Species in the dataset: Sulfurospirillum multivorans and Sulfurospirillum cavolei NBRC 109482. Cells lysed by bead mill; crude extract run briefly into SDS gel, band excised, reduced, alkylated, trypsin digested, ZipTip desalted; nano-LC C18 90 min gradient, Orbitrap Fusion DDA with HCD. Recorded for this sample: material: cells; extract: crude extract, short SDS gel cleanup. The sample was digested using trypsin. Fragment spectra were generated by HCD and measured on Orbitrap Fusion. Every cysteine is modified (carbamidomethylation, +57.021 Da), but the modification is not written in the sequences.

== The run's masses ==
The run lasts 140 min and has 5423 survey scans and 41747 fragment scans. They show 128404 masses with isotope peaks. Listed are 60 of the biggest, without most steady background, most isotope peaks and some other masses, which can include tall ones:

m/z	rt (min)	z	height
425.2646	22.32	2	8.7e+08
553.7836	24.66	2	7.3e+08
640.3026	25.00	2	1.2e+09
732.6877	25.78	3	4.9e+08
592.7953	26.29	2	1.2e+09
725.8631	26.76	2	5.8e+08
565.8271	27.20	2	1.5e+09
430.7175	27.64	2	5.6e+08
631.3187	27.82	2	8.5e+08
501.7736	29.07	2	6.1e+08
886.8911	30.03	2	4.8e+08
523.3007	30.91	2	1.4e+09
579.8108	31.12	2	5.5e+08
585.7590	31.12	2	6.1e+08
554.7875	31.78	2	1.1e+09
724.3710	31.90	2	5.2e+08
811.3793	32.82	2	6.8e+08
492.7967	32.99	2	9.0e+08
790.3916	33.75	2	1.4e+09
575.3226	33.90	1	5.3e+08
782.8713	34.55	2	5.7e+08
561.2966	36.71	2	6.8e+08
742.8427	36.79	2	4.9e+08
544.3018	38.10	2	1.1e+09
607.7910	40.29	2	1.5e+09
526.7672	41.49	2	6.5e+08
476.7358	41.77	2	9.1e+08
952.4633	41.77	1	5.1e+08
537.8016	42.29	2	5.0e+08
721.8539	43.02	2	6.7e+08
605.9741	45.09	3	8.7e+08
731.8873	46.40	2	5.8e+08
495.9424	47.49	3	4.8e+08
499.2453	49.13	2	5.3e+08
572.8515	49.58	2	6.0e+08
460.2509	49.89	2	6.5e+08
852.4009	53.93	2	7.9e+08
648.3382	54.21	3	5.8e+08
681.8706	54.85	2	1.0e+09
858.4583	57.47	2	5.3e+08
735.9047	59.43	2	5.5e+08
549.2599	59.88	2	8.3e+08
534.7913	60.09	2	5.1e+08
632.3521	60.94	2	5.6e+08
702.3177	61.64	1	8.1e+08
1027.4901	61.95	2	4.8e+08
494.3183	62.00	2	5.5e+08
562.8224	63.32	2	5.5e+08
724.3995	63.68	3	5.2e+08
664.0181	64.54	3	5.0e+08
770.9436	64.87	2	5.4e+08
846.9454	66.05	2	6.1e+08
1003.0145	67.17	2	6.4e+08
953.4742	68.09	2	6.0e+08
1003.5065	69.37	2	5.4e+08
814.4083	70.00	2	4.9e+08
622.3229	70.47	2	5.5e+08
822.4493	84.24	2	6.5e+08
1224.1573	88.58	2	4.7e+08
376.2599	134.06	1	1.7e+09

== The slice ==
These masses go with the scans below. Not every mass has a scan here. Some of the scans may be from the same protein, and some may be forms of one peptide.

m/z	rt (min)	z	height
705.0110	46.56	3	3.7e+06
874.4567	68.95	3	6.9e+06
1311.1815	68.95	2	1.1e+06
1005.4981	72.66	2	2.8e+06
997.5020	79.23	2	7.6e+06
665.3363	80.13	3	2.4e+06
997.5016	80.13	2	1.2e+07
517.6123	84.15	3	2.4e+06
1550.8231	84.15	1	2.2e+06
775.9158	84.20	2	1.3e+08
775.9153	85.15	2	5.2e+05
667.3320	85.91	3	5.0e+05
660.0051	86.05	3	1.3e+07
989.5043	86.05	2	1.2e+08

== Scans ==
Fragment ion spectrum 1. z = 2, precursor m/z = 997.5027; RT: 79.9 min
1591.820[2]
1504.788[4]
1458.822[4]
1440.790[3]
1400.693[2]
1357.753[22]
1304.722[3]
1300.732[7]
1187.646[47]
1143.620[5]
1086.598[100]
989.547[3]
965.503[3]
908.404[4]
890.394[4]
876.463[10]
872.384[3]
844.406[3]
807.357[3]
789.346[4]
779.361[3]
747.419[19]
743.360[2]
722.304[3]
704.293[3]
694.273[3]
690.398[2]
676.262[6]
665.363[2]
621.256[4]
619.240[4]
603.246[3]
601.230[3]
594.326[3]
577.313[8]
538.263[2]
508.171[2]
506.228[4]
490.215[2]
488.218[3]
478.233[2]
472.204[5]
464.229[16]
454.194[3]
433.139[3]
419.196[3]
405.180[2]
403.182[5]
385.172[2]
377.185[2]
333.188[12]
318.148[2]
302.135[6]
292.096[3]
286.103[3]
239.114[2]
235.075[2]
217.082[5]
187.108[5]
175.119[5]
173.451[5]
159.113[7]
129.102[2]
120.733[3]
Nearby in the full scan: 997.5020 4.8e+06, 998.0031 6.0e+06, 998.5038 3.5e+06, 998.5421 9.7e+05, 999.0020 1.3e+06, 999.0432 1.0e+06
Likeliest peptide: SVDTSM[+15.9949]GLTPLEGLIMGTR
Conf.: firm, 99%
Source protein: Acetate kinase (ackA, A0AA86ALM5)
Peak labels:
159.113  a2
175.119  y1
187.108  b2
217.082  int DT
235.075  int SM[+15.9949]
292.096  int SM[+15.9949]G
302.135  b3
318.148  int M[+15.9949]GL
333.188  y3
385.172  b4-H2O
403.182  b4
405.180  int SM[+15.9949]GL
419.196  int M[+15.9949]GLT
464.229  y4
472.204  b5-H2O
490.215  b5
577.313  y5
594.326  y11^2
619.240  b6-H2O
676.262  b7-H2O
690.398  y6
694.273  b7
743.360  b8-CH4SO
747.419  y7
779.361  a8
789.346  b8-H2O
807.357  b8
844.406  b9-CH4SO
876.463  y8
890.394  b9-H2O
908.404  b9
965.503  precursor-CH4SO^2
989.547  y9
1086.598  y10
1187.646  y11
1300.732  y12
1357.753  y13
1440.790  y14-CH4SO
1504.788  y14
1591.820  y15

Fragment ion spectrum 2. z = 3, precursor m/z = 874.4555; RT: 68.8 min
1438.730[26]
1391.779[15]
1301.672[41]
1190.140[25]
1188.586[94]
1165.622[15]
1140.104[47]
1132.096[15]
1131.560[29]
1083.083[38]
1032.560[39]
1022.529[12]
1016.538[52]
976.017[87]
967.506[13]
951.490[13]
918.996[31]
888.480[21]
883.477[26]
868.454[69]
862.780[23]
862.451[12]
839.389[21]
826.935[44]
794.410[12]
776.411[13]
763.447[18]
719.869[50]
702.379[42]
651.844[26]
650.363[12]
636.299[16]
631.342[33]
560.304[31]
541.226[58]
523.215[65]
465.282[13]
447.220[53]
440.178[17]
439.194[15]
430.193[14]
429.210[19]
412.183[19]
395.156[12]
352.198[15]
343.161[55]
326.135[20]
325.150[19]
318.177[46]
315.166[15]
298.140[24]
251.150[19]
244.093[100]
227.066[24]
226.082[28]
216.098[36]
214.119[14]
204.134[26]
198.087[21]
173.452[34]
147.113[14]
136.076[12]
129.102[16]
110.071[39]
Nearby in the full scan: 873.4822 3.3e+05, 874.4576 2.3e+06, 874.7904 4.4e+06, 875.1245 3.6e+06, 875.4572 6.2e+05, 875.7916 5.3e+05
Likeliest peptide: QDVNTLNAITLHLGN[+0.9840]GASVAAIENGK
Conf.: firm, 99%
Source protein: Acetate kinase (ackA, A0AA86ALM5)
Peak labels:
110.071  imm H
129.102  y1-H2O
147.113  y1
204.134  y2
214.119  int VN
216.098  a2
226.082  b2-H2O
227.066  b2-NH3
244.093  b2
251.150  int LH
315.166  a3
318.177  y3
325.150  b3-H2O
326.135  b3-NH3
343.161  b3
352.198  int TLH
429.210  y4-H2O
430.193  y4-NH3
439.194  b4-H2O
440.178  b4-NH3
447.220  y4
465.282  int ITLH
541.226  b5-NH3
560.304  y5
631.342  y6
651.844  b12-H2O^2
702.379  y7
719.869  y15^2
776.411  y16^2
794.410  b15-H2O^2
826.935  y17^2
839.389  b8-NH3
868.454  precursor-H2O^3
883.477  y18^2
888.480  y9
918.996  y19^2
951.490  b9-H2O
967.506  y20-NH3^2
976.017  y20^2
1016.538  y11
1022.529  b21-H2O^2
1032.560  y21^2
1083.083  y22^2
1131.560  y12
1140.104  y23^2
1165.622  b11-H2O
1188.586  y13
1301.672  y14
1438.730  y15

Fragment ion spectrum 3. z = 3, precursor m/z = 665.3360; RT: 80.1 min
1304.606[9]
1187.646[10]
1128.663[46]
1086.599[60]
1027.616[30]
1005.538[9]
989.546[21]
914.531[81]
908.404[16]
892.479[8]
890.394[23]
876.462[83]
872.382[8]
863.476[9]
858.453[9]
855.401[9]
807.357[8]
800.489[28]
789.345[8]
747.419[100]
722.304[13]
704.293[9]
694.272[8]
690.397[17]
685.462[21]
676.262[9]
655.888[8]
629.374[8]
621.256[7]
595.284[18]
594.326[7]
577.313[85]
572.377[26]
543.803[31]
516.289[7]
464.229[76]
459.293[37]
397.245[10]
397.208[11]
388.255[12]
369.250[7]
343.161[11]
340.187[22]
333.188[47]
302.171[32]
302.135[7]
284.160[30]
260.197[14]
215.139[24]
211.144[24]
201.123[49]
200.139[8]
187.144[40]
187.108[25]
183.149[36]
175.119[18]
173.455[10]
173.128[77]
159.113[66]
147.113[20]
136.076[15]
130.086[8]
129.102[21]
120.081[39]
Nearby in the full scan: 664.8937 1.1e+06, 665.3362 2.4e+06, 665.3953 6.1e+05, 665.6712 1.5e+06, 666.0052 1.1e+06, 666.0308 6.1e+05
The same neutral mass as scan 1, at another charge and at about the same time. The peaks in common include that scan's y5, y6, y7, y8, y9, y10, y11 and y11^2.
Likeliest peptide: SVDTSM[+15.9949]GLTPLEGLIMGTR
Conf.: firm, 99%
Source protein: Acetate kinase (ackA, A0AA86ALM5)
Peak labels:
159.113  a2
175.119  y1
183.149  int PL-CO
187.108  b2
187.144  int LT-CO
211.144  int PL
215.139  int LT
302.135  b3
333.188  y3
340.187  int PLE
397.208  int PLEG
464.229  y4
543.803  y10^2
577.313  y5
594.326  y11^2
676.262  b7-H2O
690.397  y6
694.272  b7
747.419  y7
789.345  b8-H2O
807.357  b8
858.453  y8-H2O
876.462  y8
890.394  b9-H2O
908.404  b9
989.546  y9
1086.599  y10
1187.646  y11
1304.606  b13
Further peaks fit a co-eluting peptide: SLTLNDLLAQIK, 2+, precursor 664.89. Ions: y1 147.113, b2 201.123, y2 260.197, b3 302.171, y3 388.255, y4 459.293, y5 572.377, y6 685.462, y7 800.489, y8 914.531, y9 1027.616, y10 1128.663

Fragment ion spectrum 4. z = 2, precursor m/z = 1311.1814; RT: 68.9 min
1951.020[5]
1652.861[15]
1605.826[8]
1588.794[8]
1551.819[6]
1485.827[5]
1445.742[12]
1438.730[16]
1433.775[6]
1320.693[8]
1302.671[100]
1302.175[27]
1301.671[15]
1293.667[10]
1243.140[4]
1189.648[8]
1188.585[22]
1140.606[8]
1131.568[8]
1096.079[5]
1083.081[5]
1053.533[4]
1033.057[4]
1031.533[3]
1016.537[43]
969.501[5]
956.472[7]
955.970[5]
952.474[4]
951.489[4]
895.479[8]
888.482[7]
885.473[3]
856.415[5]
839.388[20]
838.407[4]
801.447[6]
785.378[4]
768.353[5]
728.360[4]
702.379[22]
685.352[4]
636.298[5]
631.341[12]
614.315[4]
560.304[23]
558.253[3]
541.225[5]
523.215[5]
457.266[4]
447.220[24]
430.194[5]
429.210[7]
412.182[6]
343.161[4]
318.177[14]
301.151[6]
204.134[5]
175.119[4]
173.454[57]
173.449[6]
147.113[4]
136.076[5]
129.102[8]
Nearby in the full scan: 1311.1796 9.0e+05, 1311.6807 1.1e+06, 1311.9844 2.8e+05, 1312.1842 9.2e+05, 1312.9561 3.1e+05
Same neutral mass as scan 2, at another charge and at about the same time. Recurring here: that scan's y7, y9, y11, y12, y13, y14, y15 and y22^2.
Likeliest peptide: QDVNTLNAITLHLGN[+0.9840]GASVAAIENGK
Conf.: firm, 99%
Source protein: Acetate kinase (ackA, A0AA86ALM5)
Peak labels:
129.102  y1-H2O
147.113  y1
204.134  y2
301.151  y3-NH3
318.177  y3
343.161  b3
429.210  y4-H2O
430.194  y4-NH3
447.220  y4
541.225  b5-NH3
558.253  b5
560.304  y5
614.315  y6-NH3
631.341  y6
685.352  y7-NH3
702.379  y7
768.353  b7-NH3
785.378  b7
801.447  y8
838.407  b8-H2O
839.388  b8-NH3
856.415  b8
888.482  y9
951.489  b9-H2O
952.474  b9-NH3
969.501  b9
1016.537  y11
1031.533  b21^2
1083.081  y22^2
1131.568  y12
1188.585  y13
1189.648  y24^2
1301.671  y14
1302.175  precursor-H2O^2
1302.671  precursor-NH3^2
1320.693  b12
1433.775  b13
1438.730  y15
1551.819  y16
1588.794  b15-NH3
1605.826  b15
1652.861  y17
1951.020  y20

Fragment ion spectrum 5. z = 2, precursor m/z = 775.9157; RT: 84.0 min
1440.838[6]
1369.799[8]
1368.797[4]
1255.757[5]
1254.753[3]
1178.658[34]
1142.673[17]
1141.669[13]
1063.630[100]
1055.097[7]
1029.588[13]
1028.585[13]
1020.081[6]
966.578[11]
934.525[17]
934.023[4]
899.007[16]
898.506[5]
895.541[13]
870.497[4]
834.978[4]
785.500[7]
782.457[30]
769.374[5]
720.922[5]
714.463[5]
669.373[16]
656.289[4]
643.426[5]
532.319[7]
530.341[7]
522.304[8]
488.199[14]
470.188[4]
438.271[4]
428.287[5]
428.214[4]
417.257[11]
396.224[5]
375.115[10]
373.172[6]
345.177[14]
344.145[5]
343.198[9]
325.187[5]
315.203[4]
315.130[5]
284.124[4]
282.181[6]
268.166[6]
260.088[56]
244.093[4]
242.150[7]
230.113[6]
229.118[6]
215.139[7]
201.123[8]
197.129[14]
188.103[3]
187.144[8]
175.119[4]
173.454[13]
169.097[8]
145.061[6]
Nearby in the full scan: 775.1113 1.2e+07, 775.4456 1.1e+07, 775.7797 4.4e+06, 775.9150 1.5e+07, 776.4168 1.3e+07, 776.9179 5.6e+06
Likeliest peptide: SGDIDPAILFYLAR
Conf.: firm, 99%
Source protein: Acetate kinase (ackA, A0AA86ALM5)
Peak labels:
145.061  b2
169.097  int PA
175.119  y1
201.123  int DI-CO
229.118  int DI
260.088  b3
282.181  int PAI
284.124  int DPA
344.145  int DID
345.177  a4
373.172  b4
470.188  b5-H2O
488.199  b5
522.304  y4
532.319  y9^2
656.289  b7
669.373  y5
769.374  b8
782.457  y6
895.541  y7
966.578  y8
1063.630  y9
1178.658  y10
Further peaks fit a co-eluting peptide: LTAGLAGADLANIINEAALLGGRK, 3+, precursor 774.78. Ions: b2 215.139, b4 343.198, y4 417.257, y5 530.341, y6 643.426, y7 714.463, y8 785.500, y10 1028.585, y11 1141.669, y12 1254.753, y13 1368.797

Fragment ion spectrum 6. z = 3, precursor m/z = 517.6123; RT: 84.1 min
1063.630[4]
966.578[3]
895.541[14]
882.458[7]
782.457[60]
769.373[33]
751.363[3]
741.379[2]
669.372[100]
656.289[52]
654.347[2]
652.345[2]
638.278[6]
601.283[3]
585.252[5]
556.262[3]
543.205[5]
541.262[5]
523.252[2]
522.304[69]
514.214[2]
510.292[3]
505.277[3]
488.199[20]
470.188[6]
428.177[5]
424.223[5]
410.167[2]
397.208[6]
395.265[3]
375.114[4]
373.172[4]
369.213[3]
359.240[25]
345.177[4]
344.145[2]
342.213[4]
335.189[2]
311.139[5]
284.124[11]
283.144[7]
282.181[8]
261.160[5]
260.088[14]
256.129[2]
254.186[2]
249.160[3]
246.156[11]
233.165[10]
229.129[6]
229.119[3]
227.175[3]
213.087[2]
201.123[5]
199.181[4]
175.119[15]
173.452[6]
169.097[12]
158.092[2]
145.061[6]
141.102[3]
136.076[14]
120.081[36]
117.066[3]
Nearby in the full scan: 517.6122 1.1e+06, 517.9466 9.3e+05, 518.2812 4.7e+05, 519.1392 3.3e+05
Same neutral mass as scan 5, at another charge and at about the same time. Recurring here: scan 5's b8, y1, y4, y5, y6, y7, y8 and y9.
Likeliest peptide: SGDIDPAILFYLAR
Conf.: firm, 99%
Source protein: Acetate kinase (ackA, A0AA86ALM5)
Peak labels:
117.066  a2
120.081  imm F
136.076  imm Y
141.102  int PA-CO
145.061  b2
158.092  y1-NH3
169.097  int PA
175.119  y1
199.181  int IL-CO
201.123  int DI-CO
213.087  int DP
227.175  int IL
229.119  int DI
229.129  y2-NH3
233.165  int LF-CO
246.156  y2
260.088  b3
261.160  int LF
282.181  int PAI
283.144  int FY-CO
284.124  int DPA
311.139  int FY
335.189  y5^2
342.213  y3-NH3
344.145  int DID
345.177  a4
359.240  y3
373.172  b4
395.265  int PAIL
397.208  int IDPA
424.223  int LFY
470.188  b5-H2O
488.199  b5
505.277  y4-NH3
522.304  y4
585.252  b6
638.278  b7-H2O
652.345  y5-NH3
656.289  b7
669.372  y5
741.379  a8
751.363  b8-H2O
769.373  b8
782.457  y6
882.458  b9
895.541  y7
966.578  y8
1063.630  y9

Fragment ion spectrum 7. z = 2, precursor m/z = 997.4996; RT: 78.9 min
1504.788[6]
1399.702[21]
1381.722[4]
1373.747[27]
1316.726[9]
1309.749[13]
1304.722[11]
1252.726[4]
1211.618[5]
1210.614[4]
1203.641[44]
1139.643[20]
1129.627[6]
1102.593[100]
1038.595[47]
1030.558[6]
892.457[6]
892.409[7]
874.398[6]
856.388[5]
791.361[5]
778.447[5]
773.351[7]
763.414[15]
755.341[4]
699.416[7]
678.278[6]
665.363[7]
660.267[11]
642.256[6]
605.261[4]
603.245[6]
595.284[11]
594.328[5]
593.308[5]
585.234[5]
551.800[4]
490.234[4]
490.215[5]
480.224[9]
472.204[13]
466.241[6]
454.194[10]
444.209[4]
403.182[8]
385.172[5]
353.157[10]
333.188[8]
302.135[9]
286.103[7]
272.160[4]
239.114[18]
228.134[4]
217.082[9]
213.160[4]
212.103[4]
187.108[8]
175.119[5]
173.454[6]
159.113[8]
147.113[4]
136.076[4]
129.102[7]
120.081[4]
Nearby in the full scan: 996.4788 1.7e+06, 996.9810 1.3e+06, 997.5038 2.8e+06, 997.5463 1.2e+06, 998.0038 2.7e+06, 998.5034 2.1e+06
The same neutral mass as scan 3, at another charge. A modification may sit on another residue here, which would move the fragments between the two sites. The peaks in common include that scan's b2, b3, y1 and y3.
Likeliest peptide: SVDTSMGLTPLEGLIM[+15.9949]GTR
Conf.: firm, 99%
Source protein: Acetate kinase (ackA, A0AA86ALM5)
Peak labels:
159.113  a2
175.119  y1
187.108  b2
217.082  int DT
272.160  int GLT
302.135  b3
333.188  y3
385.172  b4-H2O
403.182  b4
472.204  b5-H2O
480.224  y4
490.215  b5
551.800  y10^2
593.308  y5
603.245  b6-H2O
660.267  b7-H2O
678.278  b7
699.416  y7-CH4SO
763.414  y7
773.351  b8-H2O
791.361  b8
874.398  b9-H2O
892.409  b9
892.457  y8
1038.595  y10-CH4SO
1102.593  y10
1139.643  y11-CH4SO
1203.641  y11
1252.726  y12-CH4SO
1309.749  y13-CH4SO
1316.726  y12
1373.747  y13
1504.788  y14

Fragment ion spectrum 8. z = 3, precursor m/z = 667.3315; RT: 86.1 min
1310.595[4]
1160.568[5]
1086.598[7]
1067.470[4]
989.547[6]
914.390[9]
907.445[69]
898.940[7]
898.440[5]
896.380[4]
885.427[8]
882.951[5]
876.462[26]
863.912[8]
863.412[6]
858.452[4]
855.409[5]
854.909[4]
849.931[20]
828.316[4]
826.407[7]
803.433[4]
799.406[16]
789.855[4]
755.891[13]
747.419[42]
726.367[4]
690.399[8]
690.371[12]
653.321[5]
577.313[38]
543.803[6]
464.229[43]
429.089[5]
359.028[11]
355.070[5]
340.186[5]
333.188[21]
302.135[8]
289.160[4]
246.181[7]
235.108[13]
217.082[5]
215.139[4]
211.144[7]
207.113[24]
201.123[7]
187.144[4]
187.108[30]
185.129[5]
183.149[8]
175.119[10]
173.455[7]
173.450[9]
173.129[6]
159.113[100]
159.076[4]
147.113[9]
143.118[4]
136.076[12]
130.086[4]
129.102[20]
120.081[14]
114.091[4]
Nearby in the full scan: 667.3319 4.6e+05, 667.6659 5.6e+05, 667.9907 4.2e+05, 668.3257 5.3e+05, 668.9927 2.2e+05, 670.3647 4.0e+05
Likeliest peptide: no confident match

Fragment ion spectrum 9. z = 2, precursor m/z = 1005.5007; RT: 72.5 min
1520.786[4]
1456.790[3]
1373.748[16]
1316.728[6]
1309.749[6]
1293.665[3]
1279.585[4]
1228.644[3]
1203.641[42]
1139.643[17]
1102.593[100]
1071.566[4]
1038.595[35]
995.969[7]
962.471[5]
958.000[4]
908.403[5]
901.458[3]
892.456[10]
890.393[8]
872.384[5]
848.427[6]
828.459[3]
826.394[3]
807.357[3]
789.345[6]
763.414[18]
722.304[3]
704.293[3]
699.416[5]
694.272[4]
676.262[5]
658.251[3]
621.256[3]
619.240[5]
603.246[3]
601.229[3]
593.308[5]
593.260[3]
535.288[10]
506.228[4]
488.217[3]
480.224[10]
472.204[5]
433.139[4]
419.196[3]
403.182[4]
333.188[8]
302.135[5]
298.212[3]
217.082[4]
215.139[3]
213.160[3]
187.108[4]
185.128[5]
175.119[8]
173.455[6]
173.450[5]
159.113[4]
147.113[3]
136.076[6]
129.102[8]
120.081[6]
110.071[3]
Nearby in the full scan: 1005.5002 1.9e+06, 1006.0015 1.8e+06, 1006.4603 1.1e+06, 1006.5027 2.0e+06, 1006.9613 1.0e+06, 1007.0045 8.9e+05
Against scan 1, this peptide measures about 16.00 Da heavier. Shared peaks include scan 1's b2, b3, b4, b7, b8, b9, y1 and y3. Shifted by that mass: that scan's y4 to 480.224, y5 to 593.308, y7 to 763.414, y8 to 892.456, y10 to 1102.593.
Likeliest peptide: SVDTSM[+15.9949]GLTPLEGLIM[+15.9949]GTR
Conf.: firm, 99%
Source protein: Acetate kinase (ackA, A0AA86ALM5)
Peak labels:
159.113  a2
175.119  y1
187.108  b2
215.139  int LT
217.082  int DT
302.135  b3
333.188  y3
403.182  b4
419.196  int M[+15.9949]GLT
472.204  b5-H2O
480.224  y4
593.308  y5
619.240  b6-H2O
676.262  b7-H2O
694.272  b7
699.416  y7-CH4SO
763.414  y7
789.345  b8-H2O
807.357  b8
828.459  y8-CH4SO
890.393  b9-H2O
892.456  y8
908.403  b9
1038.595  y10-CH4SO
1102.593  y10
1139.643  y11-CH4SO
1203.641  y11
1309.749  y13-CH4SO
1316.728  y12
1373.748  y13
1456.790  y14-CH4SO
1520.786  y14

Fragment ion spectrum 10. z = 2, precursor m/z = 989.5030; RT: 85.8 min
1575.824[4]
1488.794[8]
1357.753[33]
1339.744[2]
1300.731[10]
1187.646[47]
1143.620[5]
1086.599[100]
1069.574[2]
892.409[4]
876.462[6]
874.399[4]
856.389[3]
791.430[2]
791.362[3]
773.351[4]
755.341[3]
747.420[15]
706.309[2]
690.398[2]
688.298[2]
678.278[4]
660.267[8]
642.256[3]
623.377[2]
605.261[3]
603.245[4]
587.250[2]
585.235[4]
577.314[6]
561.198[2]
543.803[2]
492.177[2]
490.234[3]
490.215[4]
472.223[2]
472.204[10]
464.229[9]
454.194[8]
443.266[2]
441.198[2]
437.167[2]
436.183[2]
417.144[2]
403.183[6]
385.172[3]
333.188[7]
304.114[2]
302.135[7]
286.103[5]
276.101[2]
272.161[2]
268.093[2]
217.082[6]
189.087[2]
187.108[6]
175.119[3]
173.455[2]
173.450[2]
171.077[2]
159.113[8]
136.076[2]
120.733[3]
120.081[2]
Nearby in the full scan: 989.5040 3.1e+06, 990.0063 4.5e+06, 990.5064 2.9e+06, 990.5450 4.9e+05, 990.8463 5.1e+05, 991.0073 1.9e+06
Relative to scan 7, this peptide measures about 15.99 Da lighter. The peaks in common include that scan's b3, b4, b5, b7, b8, b9, y1 and y3. Moved by the same mass: scan 7's y4 to 464.229, y5 to 577.314, y7 to 747.420, y8 to 876.462, y10 to 1086.599.
Likeliest peptide: SVDTSMGLTPLEGLIMGTR
Conf.: firm, 99%
Source protein: Acetate kinase (ackA, A0AA86ALM5)
Peak labels:
159.113  a2
171.077  int TS-H2O
175.119  y1
187.108  b2
189.087  int TS
217.082  int DT
272.161  int GLT
276.101  int SMG
286.103  int DTS-H2O
302.135  b3
304.114  int DTS
333.188  y3
385.172  b4-H2O
403.183  b4
464.229  y4
472.204  b5-H2O
490.215  b5
543.803  y10^2
577.314  y5
603.245  b6-H2O
623.377  int PLEGLI
660.267  b7-H2O
678.278  b7
690.398  y6
747.420  y7
773.351  b8-H2O
791.362  b8
874.399  b9-H2O
876.462  y8
892.409  b9
1069.574  y10-NH3
1086.599  y10
1187.646  y11
1300.731  y12
1339.744  y13-H2O
1357.753  y13
1488.794  y14
1575.824  y15

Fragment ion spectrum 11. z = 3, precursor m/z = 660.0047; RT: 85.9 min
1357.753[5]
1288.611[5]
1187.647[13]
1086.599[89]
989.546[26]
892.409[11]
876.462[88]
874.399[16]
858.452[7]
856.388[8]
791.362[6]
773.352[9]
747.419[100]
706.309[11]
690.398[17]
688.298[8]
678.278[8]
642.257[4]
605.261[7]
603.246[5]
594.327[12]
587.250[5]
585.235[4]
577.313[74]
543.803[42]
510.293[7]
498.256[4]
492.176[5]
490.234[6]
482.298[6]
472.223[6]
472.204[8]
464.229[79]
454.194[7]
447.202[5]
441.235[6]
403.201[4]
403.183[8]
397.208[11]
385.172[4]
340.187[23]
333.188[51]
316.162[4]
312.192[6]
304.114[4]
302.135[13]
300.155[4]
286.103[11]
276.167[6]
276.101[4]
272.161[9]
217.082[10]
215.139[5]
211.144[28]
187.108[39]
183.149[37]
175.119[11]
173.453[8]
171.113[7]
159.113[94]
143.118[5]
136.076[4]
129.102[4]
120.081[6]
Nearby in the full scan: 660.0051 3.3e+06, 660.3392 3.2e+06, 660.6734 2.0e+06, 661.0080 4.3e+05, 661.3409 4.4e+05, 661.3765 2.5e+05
The same neutral mass as scan 10, at another charge and at about the same time. The peaks in common include that scan's y5, y6, y7, y8, y10, y10^2, y11 and y13.
Likeliest peptide: SVDTSMGLTPLEGLIMGTR
Conf.: firm, 99%
Source protein: Acetate kinase (ackA, A0AA86ALM5)
Peak labels:
143.118  int GL-CO
159.113  a2
171.113  int GL
175.119  y1
183.149  int PL-CO
187.108  b2
211.144  int PL
215.139  int LT
217.082  int DT
272.161  int GLT
276.101  int SMG
276.167  y2
286.103  int DTS-H2O
300.155  int LEG
302.135  b3
304.114  int DTS
312.192  int LTP
316.162  y3-NH3
333.188  y3
340.187  int PLE
385.172  b4-H2O
397.208  int PLEG
403.183  b4
403.201  int MGLT
441.235  int TPLE
447.202  y4-NH3
464.229  y4
472.204  b5-H2O
510.293  int PLEGL
543.803  y10^2
577.313  y5
594.327  y11^2
603.246  b6-H2O
678.278  b7
690.398  y6
747.419  y7
773.352  b8-H2O
791.362  b8
858.452  y8-H2O
874.399  b9-H2O
876.462  y8
892.409  b9
989.546  y9
1086.599  y10
1187.647  y11
1288.611  b13
1357.753  y13

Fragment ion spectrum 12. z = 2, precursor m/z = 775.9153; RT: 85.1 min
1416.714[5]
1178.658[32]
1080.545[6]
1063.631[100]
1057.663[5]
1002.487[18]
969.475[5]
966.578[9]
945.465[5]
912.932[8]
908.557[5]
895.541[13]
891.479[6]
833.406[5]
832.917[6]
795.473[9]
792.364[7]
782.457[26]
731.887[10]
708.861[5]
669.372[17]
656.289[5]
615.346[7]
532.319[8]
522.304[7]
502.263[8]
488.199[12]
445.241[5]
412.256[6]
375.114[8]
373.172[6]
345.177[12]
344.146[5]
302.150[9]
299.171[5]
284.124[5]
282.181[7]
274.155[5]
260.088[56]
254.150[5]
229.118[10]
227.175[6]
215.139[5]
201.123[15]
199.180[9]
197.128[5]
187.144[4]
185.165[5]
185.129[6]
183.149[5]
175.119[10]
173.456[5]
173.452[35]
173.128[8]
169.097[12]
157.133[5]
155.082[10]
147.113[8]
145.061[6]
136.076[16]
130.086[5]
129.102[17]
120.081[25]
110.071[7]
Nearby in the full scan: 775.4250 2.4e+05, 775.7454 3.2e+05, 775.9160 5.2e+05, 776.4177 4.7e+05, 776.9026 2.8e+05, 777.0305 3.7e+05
The same precursor as scan 5. Recurring here: scan 5's y4, y5, y6, y7, y8, y9, y9^2 and y10.
Likeliest peptide: SGDIDPAILFYLAR
Conf.: firm, 99%
Source protein: Acetate kinase (ackA, A0AA86ALM5)
Peak labels:
120.081  imm F
136.076  imm Y
145.061  b2
157.133  int AI-CO
169.097  int PA
175.119  y1
185.129  int AI
199.180  int IL-CO
201.123  int DI-CO
227.175  int IL
229.118  int DI
260.088  b3
282.181  int PAI
284.124  int DPA
344.146  int DID
345.177  a4
373.172  b4
488.199  b5
522.304  y4
532.319  y9^2
656.289  b7
669.372  y5
782.457  y6
895.541  y7
966.578  y8
1063.631  y9
1178.658  y10

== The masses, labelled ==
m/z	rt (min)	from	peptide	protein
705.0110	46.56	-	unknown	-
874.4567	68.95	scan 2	QDVNTLNAITLHLGN[+0.9840]GASVAAIENGK	ackA
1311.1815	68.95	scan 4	QDVNTLNAITLHLGN[+0.9840]GASVAAIENGK	ackA
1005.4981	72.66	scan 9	SVDTSM[+15.9949]GLTPLEGLIM[+15.9949]GTR	ackA
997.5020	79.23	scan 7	SVDTSMGLTPLEGLIM[+15.9949]GTR	ackA
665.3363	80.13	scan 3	SVDTSM[+15.9949]GLTPLEGLIMGTR	ackA
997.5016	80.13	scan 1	SVDTSM[+15.9949]GLTPLEGLIMGTR	ackA
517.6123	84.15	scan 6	SGDIDPAILFYLAR	ackA
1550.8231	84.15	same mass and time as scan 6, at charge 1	SGDIDPAILFYLAR	ackA
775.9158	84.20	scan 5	SGDIDPAILFYLAR	ackA
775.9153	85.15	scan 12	SGDIDPAILFYLAR	ackA
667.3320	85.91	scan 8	unknown	-
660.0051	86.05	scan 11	SVDTSMGLTPLEGLIMGTR	ackA
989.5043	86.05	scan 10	SVDTSMGLTPLEGLIMGTR	ackA

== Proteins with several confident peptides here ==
- Scans 1, 2, 3, 4, 5, 6, 7, 9, 10, 11 and 12: 3 peptides of Acetate kinase (ackA, A0AA86ALM5). These scans cover residues 199-257 of its 402 residues.